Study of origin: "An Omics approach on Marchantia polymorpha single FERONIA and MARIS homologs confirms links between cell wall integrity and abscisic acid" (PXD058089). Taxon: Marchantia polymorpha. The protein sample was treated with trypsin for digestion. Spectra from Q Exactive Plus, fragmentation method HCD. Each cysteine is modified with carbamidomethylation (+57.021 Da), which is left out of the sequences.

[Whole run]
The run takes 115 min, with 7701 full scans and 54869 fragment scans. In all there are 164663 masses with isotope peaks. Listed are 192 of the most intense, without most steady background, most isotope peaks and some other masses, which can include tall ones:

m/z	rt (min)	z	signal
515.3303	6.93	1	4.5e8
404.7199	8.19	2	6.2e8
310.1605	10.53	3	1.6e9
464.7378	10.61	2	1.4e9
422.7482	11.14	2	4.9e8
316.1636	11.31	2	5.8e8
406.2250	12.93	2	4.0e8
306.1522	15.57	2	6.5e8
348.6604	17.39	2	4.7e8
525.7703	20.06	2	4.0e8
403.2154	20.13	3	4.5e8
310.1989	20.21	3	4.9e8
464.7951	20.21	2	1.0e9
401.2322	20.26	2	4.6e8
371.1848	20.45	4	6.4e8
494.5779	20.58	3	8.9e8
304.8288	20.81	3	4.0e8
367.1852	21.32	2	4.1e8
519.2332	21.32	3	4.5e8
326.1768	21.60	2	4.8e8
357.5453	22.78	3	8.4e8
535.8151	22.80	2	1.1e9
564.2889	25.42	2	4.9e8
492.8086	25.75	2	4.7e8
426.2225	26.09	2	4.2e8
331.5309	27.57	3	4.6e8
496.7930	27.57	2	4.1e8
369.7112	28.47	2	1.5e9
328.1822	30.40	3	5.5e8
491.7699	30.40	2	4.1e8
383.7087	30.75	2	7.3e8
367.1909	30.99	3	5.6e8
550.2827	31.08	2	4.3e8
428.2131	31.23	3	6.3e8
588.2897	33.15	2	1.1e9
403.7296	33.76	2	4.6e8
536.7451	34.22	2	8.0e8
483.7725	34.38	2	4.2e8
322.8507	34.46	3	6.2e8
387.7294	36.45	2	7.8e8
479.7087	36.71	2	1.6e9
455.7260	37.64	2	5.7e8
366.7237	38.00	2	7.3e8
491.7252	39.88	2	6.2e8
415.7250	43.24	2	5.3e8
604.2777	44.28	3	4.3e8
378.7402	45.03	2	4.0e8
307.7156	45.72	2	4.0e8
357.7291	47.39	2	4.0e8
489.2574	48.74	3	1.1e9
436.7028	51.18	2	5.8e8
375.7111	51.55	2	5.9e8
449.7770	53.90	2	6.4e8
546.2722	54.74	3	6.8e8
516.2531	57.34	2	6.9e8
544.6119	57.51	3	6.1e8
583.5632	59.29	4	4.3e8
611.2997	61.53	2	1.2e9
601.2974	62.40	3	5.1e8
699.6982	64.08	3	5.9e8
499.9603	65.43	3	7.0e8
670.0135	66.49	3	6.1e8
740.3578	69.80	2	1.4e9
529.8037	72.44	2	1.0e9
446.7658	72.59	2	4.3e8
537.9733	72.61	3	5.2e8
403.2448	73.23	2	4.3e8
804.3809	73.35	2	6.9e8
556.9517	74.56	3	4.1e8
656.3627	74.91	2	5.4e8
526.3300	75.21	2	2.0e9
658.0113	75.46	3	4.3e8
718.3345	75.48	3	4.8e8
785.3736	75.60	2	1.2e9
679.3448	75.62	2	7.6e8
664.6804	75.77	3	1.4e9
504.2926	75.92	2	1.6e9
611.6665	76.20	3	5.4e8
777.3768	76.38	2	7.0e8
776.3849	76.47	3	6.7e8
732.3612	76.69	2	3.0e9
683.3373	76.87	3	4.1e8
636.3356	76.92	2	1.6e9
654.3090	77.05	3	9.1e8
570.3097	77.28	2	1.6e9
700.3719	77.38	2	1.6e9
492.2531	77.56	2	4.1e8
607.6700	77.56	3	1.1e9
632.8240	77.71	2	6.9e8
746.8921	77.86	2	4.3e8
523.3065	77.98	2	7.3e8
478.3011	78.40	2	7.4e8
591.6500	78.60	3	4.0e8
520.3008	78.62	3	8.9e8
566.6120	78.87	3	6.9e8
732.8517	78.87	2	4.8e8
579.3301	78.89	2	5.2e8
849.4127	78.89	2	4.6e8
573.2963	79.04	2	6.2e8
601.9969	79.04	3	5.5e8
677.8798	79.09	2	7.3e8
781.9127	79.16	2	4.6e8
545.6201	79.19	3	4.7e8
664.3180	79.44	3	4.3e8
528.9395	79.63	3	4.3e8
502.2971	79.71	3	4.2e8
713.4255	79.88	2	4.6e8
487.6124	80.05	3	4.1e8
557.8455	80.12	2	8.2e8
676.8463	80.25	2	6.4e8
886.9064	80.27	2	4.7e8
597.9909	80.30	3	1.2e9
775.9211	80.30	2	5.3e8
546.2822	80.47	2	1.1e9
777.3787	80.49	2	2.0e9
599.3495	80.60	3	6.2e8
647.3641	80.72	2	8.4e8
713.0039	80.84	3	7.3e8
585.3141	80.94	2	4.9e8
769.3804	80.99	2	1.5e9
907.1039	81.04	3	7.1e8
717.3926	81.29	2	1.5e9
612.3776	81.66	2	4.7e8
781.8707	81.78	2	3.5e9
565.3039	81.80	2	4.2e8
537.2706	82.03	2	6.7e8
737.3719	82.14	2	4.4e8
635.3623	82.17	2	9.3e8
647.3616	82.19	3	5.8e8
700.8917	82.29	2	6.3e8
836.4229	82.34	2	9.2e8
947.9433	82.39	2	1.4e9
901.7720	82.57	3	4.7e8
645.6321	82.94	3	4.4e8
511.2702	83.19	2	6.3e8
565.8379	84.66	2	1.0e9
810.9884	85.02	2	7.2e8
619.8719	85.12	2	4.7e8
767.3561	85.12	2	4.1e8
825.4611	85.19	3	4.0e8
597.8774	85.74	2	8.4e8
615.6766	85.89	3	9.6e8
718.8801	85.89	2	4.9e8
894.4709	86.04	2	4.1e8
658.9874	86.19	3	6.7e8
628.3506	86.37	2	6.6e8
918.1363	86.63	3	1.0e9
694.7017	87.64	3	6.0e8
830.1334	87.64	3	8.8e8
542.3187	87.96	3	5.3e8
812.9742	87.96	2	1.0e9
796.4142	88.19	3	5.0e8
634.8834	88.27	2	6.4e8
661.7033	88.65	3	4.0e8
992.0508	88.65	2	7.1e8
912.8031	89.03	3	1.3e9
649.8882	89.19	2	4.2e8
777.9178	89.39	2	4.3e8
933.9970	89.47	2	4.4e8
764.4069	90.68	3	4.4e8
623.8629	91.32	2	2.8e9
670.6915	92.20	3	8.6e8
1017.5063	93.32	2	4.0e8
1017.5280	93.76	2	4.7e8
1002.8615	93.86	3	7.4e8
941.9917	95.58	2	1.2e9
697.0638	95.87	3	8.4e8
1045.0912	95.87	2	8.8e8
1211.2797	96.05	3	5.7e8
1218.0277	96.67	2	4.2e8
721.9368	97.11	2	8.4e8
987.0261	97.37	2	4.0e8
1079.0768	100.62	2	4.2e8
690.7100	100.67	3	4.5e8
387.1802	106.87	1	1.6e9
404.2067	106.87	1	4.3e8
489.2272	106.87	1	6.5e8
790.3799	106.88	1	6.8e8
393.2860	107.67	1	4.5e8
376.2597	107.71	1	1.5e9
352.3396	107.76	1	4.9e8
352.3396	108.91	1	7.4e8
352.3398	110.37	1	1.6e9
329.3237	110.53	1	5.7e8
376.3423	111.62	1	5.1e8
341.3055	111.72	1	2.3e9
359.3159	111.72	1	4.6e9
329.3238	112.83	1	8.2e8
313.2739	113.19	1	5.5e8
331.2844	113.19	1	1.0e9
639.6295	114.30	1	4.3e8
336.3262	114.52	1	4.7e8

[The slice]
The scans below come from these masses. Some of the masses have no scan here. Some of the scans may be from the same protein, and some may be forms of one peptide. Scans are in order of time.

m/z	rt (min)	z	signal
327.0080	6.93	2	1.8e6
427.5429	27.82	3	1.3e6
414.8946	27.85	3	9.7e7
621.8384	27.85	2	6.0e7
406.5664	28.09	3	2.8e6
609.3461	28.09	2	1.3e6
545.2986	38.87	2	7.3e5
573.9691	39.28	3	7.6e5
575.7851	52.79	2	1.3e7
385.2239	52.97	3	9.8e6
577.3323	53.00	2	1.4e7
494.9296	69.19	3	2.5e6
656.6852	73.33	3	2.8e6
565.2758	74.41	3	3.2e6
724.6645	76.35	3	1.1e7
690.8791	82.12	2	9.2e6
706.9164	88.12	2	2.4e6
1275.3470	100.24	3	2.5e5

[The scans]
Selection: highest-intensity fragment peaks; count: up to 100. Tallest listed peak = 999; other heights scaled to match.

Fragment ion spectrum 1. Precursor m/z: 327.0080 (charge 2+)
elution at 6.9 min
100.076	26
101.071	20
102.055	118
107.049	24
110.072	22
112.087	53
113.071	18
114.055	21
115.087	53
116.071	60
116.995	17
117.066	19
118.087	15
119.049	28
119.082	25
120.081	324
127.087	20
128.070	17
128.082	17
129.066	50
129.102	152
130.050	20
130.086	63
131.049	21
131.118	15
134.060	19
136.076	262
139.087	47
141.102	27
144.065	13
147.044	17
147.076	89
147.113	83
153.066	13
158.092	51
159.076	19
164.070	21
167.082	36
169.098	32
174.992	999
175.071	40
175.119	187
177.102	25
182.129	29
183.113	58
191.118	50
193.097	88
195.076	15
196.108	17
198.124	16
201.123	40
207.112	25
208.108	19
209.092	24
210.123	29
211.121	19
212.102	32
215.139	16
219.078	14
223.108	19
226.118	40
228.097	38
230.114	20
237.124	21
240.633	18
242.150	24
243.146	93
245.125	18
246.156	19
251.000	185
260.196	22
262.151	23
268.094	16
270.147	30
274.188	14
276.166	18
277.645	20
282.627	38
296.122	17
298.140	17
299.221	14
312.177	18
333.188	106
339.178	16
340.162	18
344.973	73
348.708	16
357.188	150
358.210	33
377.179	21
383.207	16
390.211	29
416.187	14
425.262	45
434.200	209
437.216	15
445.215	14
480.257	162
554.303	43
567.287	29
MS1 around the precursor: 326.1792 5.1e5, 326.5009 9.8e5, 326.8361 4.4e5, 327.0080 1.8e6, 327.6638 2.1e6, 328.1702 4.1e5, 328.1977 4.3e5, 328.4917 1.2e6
Peaks accounted for: nothing assigned
Sequence: no confident match

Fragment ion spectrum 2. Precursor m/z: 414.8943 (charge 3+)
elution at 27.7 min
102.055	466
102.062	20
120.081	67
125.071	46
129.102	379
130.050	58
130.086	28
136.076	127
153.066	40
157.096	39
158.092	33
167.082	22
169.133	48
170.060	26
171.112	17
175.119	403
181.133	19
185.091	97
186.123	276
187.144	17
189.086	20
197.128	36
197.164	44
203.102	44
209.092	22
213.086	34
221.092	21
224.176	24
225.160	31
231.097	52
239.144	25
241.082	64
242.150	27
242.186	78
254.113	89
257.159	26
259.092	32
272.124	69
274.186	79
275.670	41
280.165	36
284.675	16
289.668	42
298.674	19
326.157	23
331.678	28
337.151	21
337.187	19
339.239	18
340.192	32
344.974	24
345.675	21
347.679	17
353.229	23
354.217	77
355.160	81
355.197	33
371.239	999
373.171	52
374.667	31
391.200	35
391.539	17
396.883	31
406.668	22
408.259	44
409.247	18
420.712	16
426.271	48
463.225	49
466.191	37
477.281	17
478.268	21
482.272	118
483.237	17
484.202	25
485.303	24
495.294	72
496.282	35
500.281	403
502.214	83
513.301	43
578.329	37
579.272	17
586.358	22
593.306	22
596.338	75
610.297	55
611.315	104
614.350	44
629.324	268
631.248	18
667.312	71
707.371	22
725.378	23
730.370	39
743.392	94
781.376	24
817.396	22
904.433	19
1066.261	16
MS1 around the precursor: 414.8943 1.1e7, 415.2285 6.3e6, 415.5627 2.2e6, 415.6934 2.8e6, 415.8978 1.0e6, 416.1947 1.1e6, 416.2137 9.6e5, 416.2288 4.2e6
Peaks accounted for: 175.119: y1 +R | 274.186: y2 +V | 371.239: y3 +P | 186.123: y3^2 | 500.281: y4 +E | 629.324: y5 +E | 730.370: y6 +T | 817.396: y7 +S | 904.433: y8 +S | 242.186: b2 +KL | 339.239: b3 +P | 426.271: b4 +S | 513.301: b5 +S | 614.350: b6 +T | 743.392: b7 +E | 158.092: y1-17 | 353.229: y3-18 | 354.217: y3-17 | 482.272: y4-18 | 611.315: y5-18 | 224.176: b2-18 | 225.160: b2-17 | 408.259: b4-18 | 409.247: b4-17 | 495.294: b5-18 | 596.338: b6-18 | 298.674: b6-18^2 | 725.378: b7-18 | 485.303: a5 | 586.358: a6 | 157.096: internal PS-28 | 167.082: internal PS-18 | 169.133: internal PV-28 | 185.091: internal PS | 189.086: internal ST | 197.128: internal PV | 203.102: internal TE-28 | 213.086: internal TE-18 | 231.097: internal TE | 241.082: internal EE-18 | 254.113: internal PSS-18 | 259.092: internal EE | 272.124: internal PSS | 373.171: internal PSST | 502.214: internal PSSTE | 102.055: imm. E
Sequence: KLPSSTEEPVR, probability 0.99
Protein: CRAL-TRIO domain-containing protein (AXG93_1838s1060, A0A176WI20)

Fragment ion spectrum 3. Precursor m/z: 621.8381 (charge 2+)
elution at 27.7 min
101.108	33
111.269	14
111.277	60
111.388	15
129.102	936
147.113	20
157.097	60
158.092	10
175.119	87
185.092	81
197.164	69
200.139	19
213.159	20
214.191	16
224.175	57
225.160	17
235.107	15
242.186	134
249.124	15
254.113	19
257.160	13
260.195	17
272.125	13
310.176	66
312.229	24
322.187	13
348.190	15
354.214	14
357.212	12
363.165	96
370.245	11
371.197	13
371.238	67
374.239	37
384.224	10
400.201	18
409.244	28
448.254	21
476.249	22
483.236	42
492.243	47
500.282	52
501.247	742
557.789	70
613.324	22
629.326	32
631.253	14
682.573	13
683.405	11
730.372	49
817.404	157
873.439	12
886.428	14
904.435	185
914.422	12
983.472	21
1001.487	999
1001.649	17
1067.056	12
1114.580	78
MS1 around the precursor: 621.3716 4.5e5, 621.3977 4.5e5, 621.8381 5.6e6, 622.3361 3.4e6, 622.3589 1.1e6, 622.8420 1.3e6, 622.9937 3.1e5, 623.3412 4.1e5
The same neutral mass as scan 2, in a different charge state and at about the same time. The peaks in common include that scan's b2, y1, y3, y4, y5, y6, y7 and y8.
Peaks accounted for: 175.119: y1 +R | 371.238: y3 +PV | 500.282: y4 +E | 629.326: y5 +E | 730.372: y6 +T | 817.404: y7 +S | 904.435: y8 +S | 1001.487: y9 +P | 501.247: y9^2 | 1114.580: y10 +L | 557.789: y10^2 | 242.186: b2 +KL | 158.092: y1-17 | 257.160: y2-17 | 354.214: y3-17 | 400.201: y7-18^2 | 886.428: y8-18 | 983.472: y9-18 | 492.243: y9-18^2 | 224.175: b2-18 | 225.160: b2-17 | 409.244: b4-17 | 101.108: a1 | 214.191: a2 | 613.324: prec-17^2 | 157.097: internal PS-28 | 185.092: internal PS | 254.113: internal PSS-18 | 272.125: internal PSS | 631.253: internal PSSTEE
Sequence: KLPSSTEEPVR, probability 0.99
Protein: CRAL-TRIO domain-containing protein (AXG93_1838s1060, A0A176WI20)

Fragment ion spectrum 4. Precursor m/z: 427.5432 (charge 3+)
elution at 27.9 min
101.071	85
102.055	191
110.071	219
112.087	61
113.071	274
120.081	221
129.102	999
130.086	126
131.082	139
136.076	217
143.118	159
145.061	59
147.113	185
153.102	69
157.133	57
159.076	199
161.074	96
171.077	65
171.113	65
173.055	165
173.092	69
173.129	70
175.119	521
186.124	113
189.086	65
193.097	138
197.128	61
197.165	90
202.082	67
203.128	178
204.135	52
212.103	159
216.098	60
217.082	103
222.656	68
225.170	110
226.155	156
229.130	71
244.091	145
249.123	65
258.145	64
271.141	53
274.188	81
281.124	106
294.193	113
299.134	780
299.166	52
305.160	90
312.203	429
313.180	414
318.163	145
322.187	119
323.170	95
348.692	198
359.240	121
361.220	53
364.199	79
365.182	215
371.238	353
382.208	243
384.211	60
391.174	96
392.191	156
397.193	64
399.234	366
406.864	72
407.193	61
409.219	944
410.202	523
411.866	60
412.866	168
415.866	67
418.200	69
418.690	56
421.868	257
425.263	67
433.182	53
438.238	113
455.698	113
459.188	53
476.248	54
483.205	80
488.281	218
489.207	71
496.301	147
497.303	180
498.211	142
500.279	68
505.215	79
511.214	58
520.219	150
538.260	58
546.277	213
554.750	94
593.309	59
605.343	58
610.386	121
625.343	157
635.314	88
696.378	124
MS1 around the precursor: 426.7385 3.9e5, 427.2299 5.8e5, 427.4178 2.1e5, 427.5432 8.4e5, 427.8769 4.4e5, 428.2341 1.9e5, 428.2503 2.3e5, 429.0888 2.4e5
Peaks accounted for: 175.119: y1 +R | 274.188: y2 +V | 371.238: y3 +P | 186.124: y3^2 | 500.279: y4 +E | 520.219: y9^2 | 391.174: b7^2 | 455.698: b8^2 +E | 511.214: y9-18^2 | 299.166: b6-17^2 | 421.868: prec-17^3 | 102.055: imm. E | 112.087: imm. R-17
Sequence: KLPSSTEEPVR, carrying a calcium ion in place of two protons (+37.947 Da) at an undetermined site, probability 0.40
Protein: CRAL-TRIO domain-containing protein (AXG93_1838s1060, A0A176WI20), if the peptide is right

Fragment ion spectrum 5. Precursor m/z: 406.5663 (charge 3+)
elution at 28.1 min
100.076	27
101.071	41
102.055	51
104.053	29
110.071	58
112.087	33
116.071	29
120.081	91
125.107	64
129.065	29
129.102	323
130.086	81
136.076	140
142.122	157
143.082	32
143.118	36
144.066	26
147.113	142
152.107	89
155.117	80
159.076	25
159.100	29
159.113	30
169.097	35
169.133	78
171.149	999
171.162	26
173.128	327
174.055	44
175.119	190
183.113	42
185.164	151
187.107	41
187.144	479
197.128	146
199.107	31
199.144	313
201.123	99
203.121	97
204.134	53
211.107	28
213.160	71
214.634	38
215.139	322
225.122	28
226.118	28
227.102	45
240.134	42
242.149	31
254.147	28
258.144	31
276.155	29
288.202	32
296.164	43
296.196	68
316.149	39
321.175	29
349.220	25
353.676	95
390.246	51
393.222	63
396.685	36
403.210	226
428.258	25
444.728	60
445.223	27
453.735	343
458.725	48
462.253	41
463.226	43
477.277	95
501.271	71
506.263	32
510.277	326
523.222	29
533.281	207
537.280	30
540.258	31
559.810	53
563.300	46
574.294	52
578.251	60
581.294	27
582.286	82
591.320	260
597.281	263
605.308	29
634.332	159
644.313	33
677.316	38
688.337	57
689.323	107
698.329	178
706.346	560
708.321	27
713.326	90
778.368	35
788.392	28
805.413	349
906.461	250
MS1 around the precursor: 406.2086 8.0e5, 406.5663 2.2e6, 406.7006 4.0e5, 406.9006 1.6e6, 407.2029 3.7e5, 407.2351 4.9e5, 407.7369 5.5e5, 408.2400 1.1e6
Peaks accounted for: 147.113: y1 +K | 390.246: y3 +SR | 477.277: y4 +S | 591.320: y5 +N | 296.164: y5^2 | 706.346: y6 +D | 353.676: y6^2 | 805.413: y7 +V | 403.210: y7^2 | 906.461: y8 +T | 453.735: y8^2 | 510.277: y9^2 +L | 559.810: y10^2 +V | 199.144: b2 +VV | 129.102: y1-18 | 130.086: y1-17 | 574.294: y5-17 | 688.337: y6-18 | 689.323: y6-17 | 788.392: y7-17 | 444.728: y8-18^2 | 445.223: y8-17^2 | 501.271: y9-18^2 | 171.149: a2 | 173.128: internal TV-28 | 183.113: internal TV-18 | 185.164: internal VL-28 | 187.144: internal LT-28 | 197.128: internal LT-18 | 201.123: internal TV | 213.160: internal VL | 215.139: internal LT | 316.149: internal TVD | 112.087: imm. R-17
Sequence: VVLTVDNSSRK, probability 0.99
Protein: CRAL-TRIO domain-containing protein (AXG93_1838s1060, A0A176WI20)

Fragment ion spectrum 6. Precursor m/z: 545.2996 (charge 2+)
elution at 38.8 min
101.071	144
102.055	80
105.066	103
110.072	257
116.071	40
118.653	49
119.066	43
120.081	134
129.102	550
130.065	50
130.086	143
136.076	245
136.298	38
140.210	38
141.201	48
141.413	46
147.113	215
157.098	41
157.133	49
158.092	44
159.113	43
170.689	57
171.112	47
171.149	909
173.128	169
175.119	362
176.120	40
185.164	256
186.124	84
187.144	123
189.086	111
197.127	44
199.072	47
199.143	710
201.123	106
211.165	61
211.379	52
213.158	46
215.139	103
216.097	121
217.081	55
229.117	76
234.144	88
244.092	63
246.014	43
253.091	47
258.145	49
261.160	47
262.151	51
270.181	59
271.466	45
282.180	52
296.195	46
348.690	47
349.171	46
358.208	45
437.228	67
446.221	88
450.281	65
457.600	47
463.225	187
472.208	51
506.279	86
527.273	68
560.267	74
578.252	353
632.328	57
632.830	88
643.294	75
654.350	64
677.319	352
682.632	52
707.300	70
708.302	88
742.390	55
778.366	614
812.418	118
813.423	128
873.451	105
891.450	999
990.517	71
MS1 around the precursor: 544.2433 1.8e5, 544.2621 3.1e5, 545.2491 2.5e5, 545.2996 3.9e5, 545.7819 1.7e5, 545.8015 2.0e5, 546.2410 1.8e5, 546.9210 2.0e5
Against scan 5, the neutral mass is about 128.09 Da lighter. Shared peaks include that scan's b2. Moved by the same mass: that scan's y3 to 262.151 (y2 here), y5 to 463.225 (y4 here), y6 to 578.252 (y5 here), y7 to 677.319 (y6 here), y8 to 778.366 (y7 here).
Peaks accounted for: 175.119: y1 +R | 262.151: y2 +S | 463.225: y4 +NS | 578.252: y5 +D | 677.319: y6 +V | 778.366: y7 +T | 891.450: y8 +L | 990.517: y9 +V | 199.143: b2 +VV | 158.092: y1-17 | 437.228: y8-18^2 | 171.149: a2 | 173.128: internal TV-28 | 185.164: internal VL-28 | 187.144: internal LT-28 | 197.127: internal LT-18 | 201.123: internal TV | 213.158: internal VL | 215.139: internal LT | 176.120: y1 iso1
Sequence: VVLTVDNSSR, probability 0.99
Protein: CRAL-TRIO domain-containing protein (AXG93_1838s1060, A0A176WI20)

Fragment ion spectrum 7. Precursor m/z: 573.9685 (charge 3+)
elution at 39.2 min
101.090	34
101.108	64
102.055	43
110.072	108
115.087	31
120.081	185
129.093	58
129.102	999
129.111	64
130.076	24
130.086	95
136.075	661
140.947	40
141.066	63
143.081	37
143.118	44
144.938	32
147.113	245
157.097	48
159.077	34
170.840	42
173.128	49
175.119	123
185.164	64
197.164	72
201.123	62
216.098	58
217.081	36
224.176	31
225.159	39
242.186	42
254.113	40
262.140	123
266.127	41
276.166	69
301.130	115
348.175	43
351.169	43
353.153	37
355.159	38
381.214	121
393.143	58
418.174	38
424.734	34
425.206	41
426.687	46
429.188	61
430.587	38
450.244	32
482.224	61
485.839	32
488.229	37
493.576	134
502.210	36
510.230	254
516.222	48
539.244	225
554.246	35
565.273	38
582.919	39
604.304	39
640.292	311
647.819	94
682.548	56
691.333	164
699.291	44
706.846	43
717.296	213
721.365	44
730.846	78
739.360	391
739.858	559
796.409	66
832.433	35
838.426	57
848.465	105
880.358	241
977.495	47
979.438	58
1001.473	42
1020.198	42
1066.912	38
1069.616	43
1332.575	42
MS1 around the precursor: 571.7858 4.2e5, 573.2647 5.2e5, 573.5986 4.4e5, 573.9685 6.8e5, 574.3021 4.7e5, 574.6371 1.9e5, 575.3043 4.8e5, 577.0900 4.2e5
Compared with scan 3, the neutral mass is about 477.22 Da heavier. The peaks in common include scan 3's b2. Shifted by that mass, divided by the ion's charge: scan 3's y3 to 848.465 (y7 here), y4 to 977.495 (y8 here), y9^2 to 739.858 (y13^2 here), y10^2 to 796.409 (y14^2 here).
Peaks accounted for: 147.113: y1 +K | 381.214: y3 +SF | 848.465: y7 | 424.734: y7^2 | 977.495: y8 +E | 604.304: y10^2 +TE | 647.819: y11^2 +S | 691.333: y12^2 +S | 739.858: y13^2 +P | 493.576: y13^3 | 796.409: y14^2 +L | 242.186: b2 +KL | 129.102: y1-18 | 130.086: y1-17 | 730.846: y13-18^2 | 224.176: b2-18 | 225.159: b2-17 | 101.108: a1 | 102.055: imm. E | 120.081: imm. F
Sequence: KLPSSTEEPVRN(deam)SFK, probability 0.98
Protein: CRAL-TRIO domain-containing protein (AXG93_1838s1060, A0A176WI20)

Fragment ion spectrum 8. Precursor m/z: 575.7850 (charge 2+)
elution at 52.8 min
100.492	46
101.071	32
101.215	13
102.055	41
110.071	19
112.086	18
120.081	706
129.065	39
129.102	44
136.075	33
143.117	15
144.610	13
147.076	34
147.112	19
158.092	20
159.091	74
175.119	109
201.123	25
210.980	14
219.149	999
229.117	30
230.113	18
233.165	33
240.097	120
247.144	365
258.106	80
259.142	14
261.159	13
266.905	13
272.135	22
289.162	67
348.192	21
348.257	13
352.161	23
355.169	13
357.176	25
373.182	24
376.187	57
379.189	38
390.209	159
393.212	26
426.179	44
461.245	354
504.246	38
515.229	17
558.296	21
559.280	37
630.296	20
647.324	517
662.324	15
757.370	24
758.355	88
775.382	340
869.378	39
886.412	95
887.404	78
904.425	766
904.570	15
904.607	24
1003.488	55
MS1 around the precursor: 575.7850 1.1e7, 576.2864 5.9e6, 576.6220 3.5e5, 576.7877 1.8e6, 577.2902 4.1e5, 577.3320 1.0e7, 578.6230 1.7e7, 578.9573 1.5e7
Peaks accounted for: 175.119: y1 +R | 289.162: y2 +N | 390.209: y3 +T | 461.245: y4 +A | 647.324: y5 +W | 775.382: y6 +Q | 904.425: y7 +E | 1003.488: y8 +V | 247.144: b2 +FV | 376.187: b3 +E | 504.246: b4 +Q | 158.092: y1-17 | 272.135: y2-17 | 373.182: y3-17 | 630.296: y5-17 | 757.370: y6-18 | 758.355: y6-17 | 379.189: y6-18^2 | 886.412: y7-18 | 887.404: y7-17 | 219.149: a2 | 348.192: a3 | 201.123: internal VE-28 | 229.117: internal VE | 230.113: internal EQ-28 | 240.097: internal EQ-18 | 258.106: internal EQ | 357.176: internal VEQ | 101.071: imm. Q | 102.055: imm. E | 112.086: imm. R-17 | 120.081: imm. F | 159.091: imm. W
Sequence: FVEQWATNR, probability 0.99
Protein: Uncharacterized protein (AXG93_1052s1140, A0A176VV92)

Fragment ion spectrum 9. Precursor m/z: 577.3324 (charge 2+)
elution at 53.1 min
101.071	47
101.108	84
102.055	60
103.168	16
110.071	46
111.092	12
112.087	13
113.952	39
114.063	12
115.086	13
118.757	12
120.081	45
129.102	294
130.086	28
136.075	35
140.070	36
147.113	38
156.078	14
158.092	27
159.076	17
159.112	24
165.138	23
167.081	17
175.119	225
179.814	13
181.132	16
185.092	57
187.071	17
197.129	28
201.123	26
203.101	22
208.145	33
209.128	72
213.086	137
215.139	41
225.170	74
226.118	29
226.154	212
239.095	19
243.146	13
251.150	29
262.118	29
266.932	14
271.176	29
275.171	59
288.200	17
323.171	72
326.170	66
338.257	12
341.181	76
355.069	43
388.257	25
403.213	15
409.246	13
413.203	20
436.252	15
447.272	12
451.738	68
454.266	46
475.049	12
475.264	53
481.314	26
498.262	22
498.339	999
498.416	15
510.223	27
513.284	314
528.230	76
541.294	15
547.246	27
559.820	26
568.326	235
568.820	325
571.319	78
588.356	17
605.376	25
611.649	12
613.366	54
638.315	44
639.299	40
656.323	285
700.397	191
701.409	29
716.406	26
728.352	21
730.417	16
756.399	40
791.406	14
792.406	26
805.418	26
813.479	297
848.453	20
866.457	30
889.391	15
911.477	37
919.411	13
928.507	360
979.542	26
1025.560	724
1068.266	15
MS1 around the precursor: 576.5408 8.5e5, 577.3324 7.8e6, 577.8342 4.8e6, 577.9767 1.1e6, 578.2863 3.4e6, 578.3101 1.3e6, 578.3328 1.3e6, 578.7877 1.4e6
Peaks accounted for: 175.119: y1 +R | 288.200: y2 +L | 498.339: y4 +PI | 613.366: y5 +D | 700.397: y6 +S | 813.479: y7 +L | 928.507: y8 +D | 1025.560: y9 +P | 513.284: y9^2 | 226.154: b2 +KP | 341.181: b3 +D | 454.266: b4 +L | 541.294: b5 +S | 656.323: b6 +D | 866.457: b8 +PI | 979.542: b9 +L | 158.092: y1-17 | 271.176: y2-17 | 481.314: y4-17 | 911.477: y8-17 | 208.145: b2-18 | 209.128: b2-17 | 323.171: b3-18 | 436.252: b4-18 | 638.315: b6-18 | 639.299: b6-17 | 848.453: b8-18 | 101.108: a1 | 568.326: prec-18^2 | 568.820: prec-17^2 | 185.092: internal PD-28 | 201.123: internal LS | 213.086: internal PD | 326.170: internal PDL | 413.203: internal PDLS | 528.230: internal PDLSD | 112.087: imm. R-17
Sequence: KPDLSDPILR, probability 0.99
Protein: Cytochrome b6-f complex subunit 4 (petD, P06250)

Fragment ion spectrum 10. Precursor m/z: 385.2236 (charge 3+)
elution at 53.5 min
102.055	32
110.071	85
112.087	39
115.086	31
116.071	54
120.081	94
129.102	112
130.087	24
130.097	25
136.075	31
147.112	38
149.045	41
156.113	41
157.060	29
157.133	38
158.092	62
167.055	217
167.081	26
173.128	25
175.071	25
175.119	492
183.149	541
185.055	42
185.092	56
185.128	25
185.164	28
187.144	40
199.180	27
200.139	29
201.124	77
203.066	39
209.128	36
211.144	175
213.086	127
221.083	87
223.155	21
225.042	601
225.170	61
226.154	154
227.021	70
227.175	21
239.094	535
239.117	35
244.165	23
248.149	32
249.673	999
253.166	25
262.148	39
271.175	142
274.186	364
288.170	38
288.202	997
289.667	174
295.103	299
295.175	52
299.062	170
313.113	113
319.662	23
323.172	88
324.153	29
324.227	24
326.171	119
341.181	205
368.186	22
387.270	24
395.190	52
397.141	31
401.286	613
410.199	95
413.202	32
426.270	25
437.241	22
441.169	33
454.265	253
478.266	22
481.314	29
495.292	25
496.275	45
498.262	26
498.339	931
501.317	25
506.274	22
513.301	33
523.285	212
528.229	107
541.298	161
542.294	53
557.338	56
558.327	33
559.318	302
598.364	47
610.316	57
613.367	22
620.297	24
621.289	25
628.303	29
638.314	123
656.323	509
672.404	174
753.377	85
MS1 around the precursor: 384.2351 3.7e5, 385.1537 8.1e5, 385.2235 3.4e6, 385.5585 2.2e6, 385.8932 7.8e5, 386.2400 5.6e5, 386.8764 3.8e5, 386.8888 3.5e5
The same neutral mass as scan 9, in a different charge state and at about the same time. The peaks in common include that scan's b3, b4, b5, b6, y1, y2, y4 and y5.
Peaks accounted for: 175.119: y1 +R | 288.202: y2 +L | 401.286: y3 +I | 498.339: y4 +P | 249.673: y4^2 | 613.367: y5 +D | 226.154: b2 +KP | 341.181: b3 +D | 454.265: b4 +L | 541.298: b5 +S | 656.323: b6 +D | 753.377: b7 +P | 158.092: y1-17 | 271.175: y2-17 | 481.314: y4-17 | 209.128: b2-17 | 323.172: b3-18 | 324.153: b3-17 | 437.241: b4-17 | 523.285: b5-18 | 262.148: b5-18^2 | 638.314: b6-18 | 319.662: b6-18^2 | 368.186: b7-18^2 | 426.270: a4 | 513.301: a5 | 173.128: internal LS-28 | 183.149: internal PI-28 | 185.092: internal PD-28 | 199.180: internal IL-28 | 201.124: internal LS | 211.144: internal PI | 213.086: internal PD | 227.175: internal IL | 324.227: internal PIL | 326.171: internal PDL | 413.202: internal PDLS | 528.229: internal PDLSD | 112.087: imm. R-17
Sequence: KPDLSDPILR, probability 0.99
Protein: Cytochrome b6-f complex subunit 4 (petD, P06250)
Probably co-isolated: DSTHIPNVLR [z=3] - 203.066: b2 | 387.270: y3 | 441.169: b4 | 501.317: y4 | 598.364: y5

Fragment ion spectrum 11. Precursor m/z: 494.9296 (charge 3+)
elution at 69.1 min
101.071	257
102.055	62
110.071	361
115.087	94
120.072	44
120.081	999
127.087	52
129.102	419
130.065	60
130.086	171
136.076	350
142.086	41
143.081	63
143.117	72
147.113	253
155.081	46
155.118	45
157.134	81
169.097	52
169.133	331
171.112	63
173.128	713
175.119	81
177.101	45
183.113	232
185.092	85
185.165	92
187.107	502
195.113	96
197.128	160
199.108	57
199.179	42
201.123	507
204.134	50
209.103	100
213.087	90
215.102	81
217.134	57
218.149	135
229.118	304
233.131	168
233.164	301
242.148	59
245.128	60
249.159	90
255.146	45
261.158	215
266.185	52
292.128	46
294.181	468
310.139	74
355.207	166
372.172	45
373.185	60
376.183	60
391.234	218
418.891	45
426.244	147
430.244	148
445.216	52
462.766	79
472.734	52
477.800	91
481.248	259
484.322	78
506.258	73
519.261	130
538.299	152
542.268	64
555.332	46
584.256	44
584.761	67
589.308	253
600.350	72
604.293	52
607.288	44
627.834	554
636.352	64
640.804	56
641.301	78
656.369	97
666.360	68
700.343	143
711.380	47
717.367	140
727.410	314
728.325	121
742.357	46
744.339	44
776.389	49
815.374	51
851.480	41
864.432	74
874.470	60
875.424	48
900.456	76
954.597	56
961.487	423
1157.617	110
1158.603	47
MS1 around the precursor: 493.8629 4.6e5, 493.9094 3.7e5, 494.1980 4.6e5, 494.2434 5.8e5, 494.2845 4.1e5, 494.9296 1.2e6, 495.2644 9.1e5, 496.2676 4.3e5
Peaks accounted for: 147.113: y1 +K | 218.149: y2 +A | 355.207: y3 +H | 426.244: y4 +A | 589.308: y5 +Y | 717.367: y6 +Q | 864.432: y7 +F | 961.487: y8 +P | 481.248: y8^2 | 1157.617: y10 +PV | 627.834: y11^2 +P | 418.891: y11^3 | 229.118: b2 +ID | 129.102: y1-18 | 130.086: y1-17 | 700.343: y6-17 | 472.734: y8-17^2 | 201.123: a2 | 294.181: internal PPV | 310.139: internal DPP | 373.185: internal PFQ | 391.234: internal PPVP | 538.299: internal PPVPF | 607.288: internal PFQYA | 666.360: internal PPVPFQ | 101.071: imm. Q | 110.071: imm. H | 120.081: imm. F | 136.076: imm. Y
Sequence: IDPPVPFQYAHAK, probability 0.99
Protein: Allene oxide synthase (Mp_3g21350, A0AAF6B376)

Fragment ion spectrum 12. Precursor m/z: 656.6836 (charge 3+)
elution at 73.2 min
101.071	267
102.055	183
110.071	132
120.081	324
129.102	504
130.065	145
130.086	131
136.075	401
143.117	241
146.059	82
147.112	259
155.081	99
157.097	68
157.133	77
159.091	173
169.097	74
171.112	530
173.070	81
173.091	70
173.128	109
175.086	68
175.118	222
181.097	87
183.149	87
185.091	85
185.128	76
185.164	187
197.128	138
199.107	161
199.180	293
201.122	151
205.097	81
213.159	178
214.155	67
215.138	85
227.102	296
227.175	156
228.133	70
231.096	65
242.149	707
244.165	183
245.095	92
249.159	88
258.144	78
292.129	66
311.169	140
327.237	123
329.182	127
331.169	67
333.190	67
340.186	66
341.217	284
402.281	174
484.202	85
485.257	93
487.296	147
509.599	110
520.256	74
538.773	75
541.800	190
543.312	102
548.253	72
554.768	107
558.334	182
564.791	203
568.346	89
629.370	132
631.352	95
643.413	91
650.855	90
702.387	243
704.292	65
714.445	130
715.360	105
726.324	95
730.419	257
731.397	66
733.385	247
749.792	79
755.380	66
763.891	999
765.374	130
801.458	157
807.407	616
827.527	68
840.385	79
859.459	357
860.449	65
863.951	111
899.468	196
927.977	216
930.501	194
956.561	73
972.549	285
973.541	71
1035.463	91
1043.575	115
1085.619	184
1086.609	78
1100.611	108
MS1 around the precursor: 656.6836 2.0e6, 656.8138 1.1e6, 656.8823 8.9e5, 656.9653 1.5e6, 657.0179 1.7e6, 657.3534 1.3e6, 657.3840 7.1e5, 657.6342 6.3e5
Peaks accounted for: 147.112: y1 +K | 402.281: y3 +VR | 631.352: y5 +ND | 702.387: y6 +A | 801.458: y7 +V | 930.501: y8 +E | 1043.575: y9 +L | 715.360: y12^2 +EEQ | 763.891: y13^2 +P | 807.407: y14^2 +S | 863.951: y15^2 +L | 899.468: y16^2 +A | 927.977: y17^2 +G | 171.112: b2 +LG | 242.149: b3 +A | 129.102: y1-18 | 130.086: y1-17 | 755.380: y13-17^2 | 143.117: a2 | 214.155: a3 | 329.182: internal GALS | 484.202: internal PEEQ | 726.324: internal PEEQLE | 101.071: imm. Q | 102.055: imm. E
Sequence: LGALSPEEQLEVANDVRK, probability 0.99
Protein: Allene oxide synthase (Mp_3g21350, A0AAF6B376)
Probably co-isolated: VLQLETAAGAAIR [z=2] - 175.118: y1 | 213.159: b2 | 341.217: b3 | 487.296: y5 | 558.334: y6 | 629.370: y7 | 730.419: y8 | 859.459: y9 | 972.549: y10

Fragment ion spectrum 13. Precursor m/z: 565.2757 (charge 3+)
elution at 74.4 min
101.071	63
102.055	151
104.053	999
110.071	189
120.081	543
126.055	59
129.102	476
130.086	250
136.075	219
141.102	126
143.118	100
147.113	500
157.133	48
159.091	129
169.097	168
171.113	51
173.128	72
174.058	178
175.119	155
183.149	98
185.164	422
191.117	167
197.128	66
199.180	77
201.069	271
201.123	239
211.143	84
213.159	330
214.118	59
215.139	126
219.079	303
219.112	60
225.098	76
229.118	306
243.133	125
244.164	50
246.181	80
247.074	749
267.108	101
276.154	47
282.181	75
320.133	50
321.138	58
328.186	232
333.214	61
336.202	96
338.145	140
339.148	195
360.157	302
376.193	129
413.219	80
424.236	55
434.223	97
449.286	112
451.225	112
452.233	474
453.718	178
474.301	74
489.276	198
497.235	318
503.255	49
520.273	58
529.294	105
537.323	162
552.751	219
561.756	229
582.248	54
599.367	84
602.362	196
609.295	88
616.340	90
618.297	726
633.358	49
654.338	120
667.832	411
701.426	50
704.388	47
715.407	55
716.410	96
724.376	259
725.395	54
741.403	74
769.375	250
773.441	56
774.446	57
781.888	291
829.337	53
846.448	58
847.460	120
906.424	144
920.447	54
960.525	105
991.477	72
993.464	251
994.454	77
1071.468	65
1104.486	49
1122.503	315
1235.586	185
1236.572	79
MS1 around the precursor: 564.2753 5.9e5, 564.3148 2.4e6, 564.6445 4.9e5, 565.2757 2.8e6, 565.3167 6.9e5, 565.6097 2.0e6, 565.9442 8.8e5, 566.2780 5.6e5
Peaks accounted for: 147.113: y1 +K | 246.181: y2 +V | 333.214: y3 +S | 654.338: y6 +SSF | 769.375: y7 +D | 906.424: y8 +H | 453.718: y8^2 | 993.464: y9 +S | 497.235: y9^2 | 1122.503: y10 +E | 561.756: y10^2 | 1235.586: y11 +I | 618.297: y11^2 | 667.832: y12^2 +V | 724.376: y13^2 +L | 781.888: y14^2 +D | 247.074: b2 +MD | 360.157: b3 +L | 129.102: y1-18 | 130.086: y1-17 | 1104.486: y10-18 | 552.751: y10-18^2 | 609.295: y11-18^2 | 219.079: a2 | 185.164: internal LV-28 | 201.123: internal DL-28 | 213.159: internal LV | 215.139: internal IE-28 | 225.098: internal SH | 229.118: internal DL | 243.133: internal IE | 328.186: internal DLV | 102.055: imm. E | 104.053: imm. M | 110.071: imm. H | 120.081: imm. F
Sequence: MDLVIESHDSSFSVK, probability 0.99
Protein: Allene oxide synthase (Mp_3g21350, A0AAF6B376)

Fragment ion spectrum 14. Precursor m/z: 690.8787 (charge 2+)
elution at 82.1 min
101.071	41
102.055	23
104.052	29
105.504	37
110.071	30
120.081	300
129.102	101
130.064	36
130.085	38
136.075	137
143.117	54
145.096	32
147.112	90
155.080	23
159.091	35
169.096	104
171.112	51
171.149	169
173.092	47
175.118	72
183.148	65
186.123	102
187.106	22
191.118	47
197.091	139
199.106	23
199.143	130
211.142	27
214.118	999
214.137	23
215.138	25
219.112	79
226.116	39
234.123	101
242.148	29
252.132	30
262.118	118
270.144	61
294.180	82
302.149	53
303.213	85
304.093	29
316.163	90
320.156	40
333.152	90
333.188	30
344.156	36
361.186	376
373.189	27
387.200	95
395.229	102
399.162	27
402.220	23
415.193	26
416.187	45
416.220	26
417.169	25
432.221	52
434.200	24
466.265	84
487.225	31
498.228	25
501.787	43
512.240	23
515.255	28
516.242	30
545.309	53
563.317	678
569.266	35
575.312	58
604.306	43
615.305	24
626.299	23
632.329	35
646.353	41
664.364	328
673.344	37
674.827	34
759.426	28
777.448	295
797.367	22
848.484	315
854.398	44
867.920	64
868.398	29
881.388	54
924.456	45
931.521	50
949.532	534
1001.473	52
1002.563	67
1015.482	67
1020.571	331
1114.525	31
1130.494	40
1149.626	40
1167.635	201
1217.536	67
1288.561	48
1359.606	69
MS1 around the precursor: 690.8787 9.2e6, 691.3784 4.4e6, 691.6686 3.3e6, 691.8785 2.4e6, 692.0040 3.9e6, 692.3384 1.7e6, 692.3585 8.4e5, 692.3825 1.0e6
Peaks accounted for: 147.112: y1 +K | 294.180: y2 +F | 395.229: y3 +T | 466.265: y4 +A | 563.317: y5 +P | 664.364: y6 +T | 777.448: y7 +L | 848.484: y8 +A | 949.532: y9 +T | 1020.571: y10 +A | 1167.635: y11 +F | 214.118: b2 +VN | 361.186: b3 +F | 432.221: b4 +A | 604.306: b6 +TA | 129.102: y1-18 | 130.085: y1-17 | 545.309: y5-18 | 646.353: y6-18 | 931.521: y9-18 | 1002.563: y10-18 | 501.787: y10-18^2 | 1149.626: y11-18 | 575.312: y11-18^2 | 197.091: b2-17 | 344.156: b3-17 | 415.193: b4-17 | 515.255: b5-18 | 516.242: b5-17 | 186.123: a2 | 333.188: a3 | 145.096: internal AT-28 | 155.080: internal AT-18 | 169.096: internal PA | 171.112: internal TP-28 | 173.092: internal AT | 191.118: internal FA-28 | 199.106: internal TP | 215.138: internal LT | 219.112: internal FA | 234.123: internal NF-28 | 252.132: internal TPA-18 | 262.118: internal NF | 270.144: internal TPA | 333.152: internal NFA | 434.200: internal NFAT | 120.081: imm. F
Sequence: VNFATALTPATFK, probability 0.99
Protein: Allene oxide synthase (Mp_3g21350, A0AAF6B376)

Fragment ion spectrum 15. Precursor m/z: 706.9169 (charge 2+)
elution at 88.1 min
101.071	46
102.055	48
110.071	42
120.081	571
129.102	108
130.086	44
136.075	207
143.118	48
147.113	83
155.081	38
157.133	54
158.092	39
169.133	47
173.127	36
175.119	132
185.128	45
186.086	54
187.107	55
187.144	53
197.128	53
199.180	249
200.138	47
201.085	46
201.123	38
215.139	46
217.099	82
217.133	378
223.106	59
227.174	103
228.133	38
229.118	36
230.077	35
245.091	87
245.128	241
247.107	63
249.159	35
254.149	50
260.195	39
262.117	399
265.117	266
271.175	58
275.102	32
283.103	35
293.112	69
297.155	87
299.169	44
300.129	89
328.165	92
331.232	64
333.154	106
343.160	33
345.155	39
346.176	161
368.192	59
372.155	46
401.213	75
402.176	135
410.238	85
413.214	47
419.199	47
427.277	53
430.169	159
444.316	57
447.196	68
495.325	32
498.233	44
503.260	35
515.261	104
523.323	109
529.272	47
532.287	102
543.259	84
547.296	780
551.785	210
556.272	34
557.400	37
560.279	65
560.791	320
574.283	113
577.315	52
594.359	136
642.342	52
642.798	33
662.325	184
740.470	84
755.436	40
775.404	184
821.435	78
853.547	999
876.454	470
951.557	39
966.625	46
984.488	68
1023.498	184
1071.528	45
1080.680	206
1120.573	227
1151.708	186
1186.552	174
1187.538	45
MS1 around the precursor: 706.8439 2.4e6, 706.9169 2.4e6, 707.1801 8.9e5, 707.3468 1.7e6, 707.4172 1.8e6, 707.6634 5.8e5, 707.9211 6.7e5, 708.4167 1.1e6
Peaks accounted for: 147.113: y1 +K | 260.195: y2 +L | 331.232: y3 +A | 444.316: y4 +L | 557.400: y5 +L | 853.547: y8 +PAQ | 427.277: y8^2 | 966.625: y9 +I | 1080.680: y11 +GG | 1151.708: y12 +A | 262.117: b2 +FN | 333.154: b3 +A | 447.196: b5 +GG | 560.279: b6 +I | 129.102: y1-18 | 130.086: y1-17 | 245.091: b2-17 | 430.169: b5-17 | 543.259: b6-17 | 419.199: a5 | 532.287: a6 | 186.086: internal AGG | 228.133: internal GGI | 297.155: internal PAQ | 299.169: internal AGGI | 300.129: internal NAGG | 410.238: internal IPAQ | 523.323: internal PAQLL | 594.359: internal PAQLLA | 101.071: imm. Q | 120.081: imm. F
Sequence: FNAGGIPAQLLALK, probability 0.99
Protein: Leucine-rich repeat-containing N-terminal plant-type domain-containing protein (AXG93_773s1600, A0A176W9X6)

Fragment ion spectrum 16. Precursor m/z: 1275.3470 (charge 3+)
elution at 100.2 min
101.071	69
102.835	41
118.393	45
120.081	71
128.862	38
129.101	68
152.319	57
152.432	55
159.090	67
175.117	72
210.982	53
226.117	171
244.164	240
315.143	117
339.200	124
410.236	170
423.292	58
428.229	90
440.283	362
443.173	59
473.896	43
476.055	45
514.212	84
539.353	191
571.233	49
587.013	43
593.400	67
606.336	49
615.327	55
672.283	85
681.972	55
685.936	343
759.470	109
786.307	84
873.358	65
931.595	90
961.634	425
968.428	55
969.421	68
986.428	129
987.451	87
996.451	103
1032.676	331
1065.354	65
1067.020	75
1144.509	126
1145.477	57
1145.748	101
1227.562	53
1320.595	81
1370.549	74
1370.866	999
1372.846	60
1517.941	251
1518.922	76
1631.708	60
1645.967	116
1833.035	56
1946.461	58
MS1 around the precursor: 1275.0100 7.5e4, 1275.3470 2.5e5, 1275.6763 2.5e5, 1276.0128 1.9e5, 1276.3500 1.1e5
Peaks accounted for: 244.164: y2 +PK | 440.283: y4 +PV | 539.353: y5 +V | 961.634: y9 | 1032.676: y10 +A | 1145.748: y11 +I | 1370.866: y13 +PQ | 685.936: y13^2 | 1517.941: y14 +F | 759.470: y14^2 | 1645.967: y15 +Q | 443.173: b4 | 514.212: b5 +A | 571.233: b6 +G | 672.283: b7 +T | 873.358: b9 +NS | 986.428: b10 +L | 1144.509: b12 +GT | 129.101: y1-18 | 968.428: b10-18 | 969.421: b10-17 | 1631.708: b17-18 | 226.117: internal PQ | 315.143: internal WQ | 339.200: internal PQI | 410.236: internal PQIA | 423.292: internal PILV | 428.229: internal QLW | 101.071: imm. Q | 120.081: imm. F | 159.090: imm. W
Sequence: DPTEAGTNSLGTSGPTYTQLWQFPQIAPILVVPVPK with an M+1 precursor, probability 0.85
Protein: Allene oxide synthase (Mp_3g21350, A0AAF6B376)

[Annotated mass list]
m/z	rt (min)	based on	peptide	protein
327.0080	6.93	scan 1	unknown	-
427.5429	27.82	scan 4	KLPSSTEEPVR + a calcium ion in place of two protons (+37.947 Da) (site open) (only a guess)	CRAL-TRIO domain-containing protein (A0A176WI20), if the peptide is right
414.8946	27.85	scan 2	KLPSSTEEPVR	CRAL-TRIO domain-containing protein (A0A176WI20)
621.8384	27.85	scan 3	KLPSSTEEPVR	CRAL-TRIO domain-containing protein (A0A176WI20)
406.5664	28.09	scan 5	VVLTVDNSSRK	CRAL-TRIO domain-containing protein (A0A176WI20)
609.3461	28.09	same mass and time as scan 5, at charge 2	VVLTVDNSSRK	CRAL-TRIO domain-containing protein (A0A176WI20)
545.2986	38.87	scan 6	VVLTVDNSSR	CRAL-TRIO domain-containing protein (A0A176WI20)
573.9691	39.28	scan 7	KLPSSTEEPVRN(deam)SFK	CRAL-TRIO domain-containing protein (A0A176WI20)
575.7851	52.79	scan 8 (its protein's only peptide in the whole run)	FVEQWATNR	Uncharacterized protein (A0A176VV92) (rests on one peptide)
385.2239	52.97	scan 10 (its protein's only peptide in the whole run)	KPDLSDPILR	petD (rests on one peptide)
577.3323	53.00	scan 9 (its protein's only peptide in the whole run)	KPDLSDPILR	petD (rests on one peptide)
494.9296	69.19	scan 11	IDPPVPFQYAHAK	Allene oxide synthase (A0AAF6B376)
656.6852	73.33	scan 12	LGALSPEEQLEVANDVRK	Allene oxide synthase (A0AAF6B376)
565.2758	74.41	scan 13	MDLVIESHDSSFSVK	Allene oxide synthase (A0AAF6B376)
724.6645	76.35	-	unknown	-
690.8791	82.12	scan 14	VNFATALTPATFK	Allene oxide synthase (A0AAF6B376)
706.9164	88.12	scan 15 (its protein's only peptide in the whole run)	FNAGGIPAQLLALK	Leucine-rich repeat-containing N-terminal plant-type domain-containing protein (A0A176W9X6) (rests on one peptide)
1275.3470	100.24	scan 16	DPTEAGTNSLGTSGPTYTQLWQFPQIAPILVVPVPK with an M+1 precursor	Allene oxide synthase (A0AAF6B376)

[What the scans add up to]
- Scans 2, 3, 5, 6 and 7: 4 peptides of CRAL-TRIO domain-containing protein (AXG93_1838s1060, A0A176WI20). These scans cover residues 613-627 and 634-644 of its 666 residues. Scan 4 may belong here too.
- Scans 11, 12, 13, 14 and 16: 5 peptides of Allene oxide synthase (Mp_3g21350, A0AAF6B376). These scans cover residues 168-180, 190-225, 305-322 and 351-378 of its 481 residues.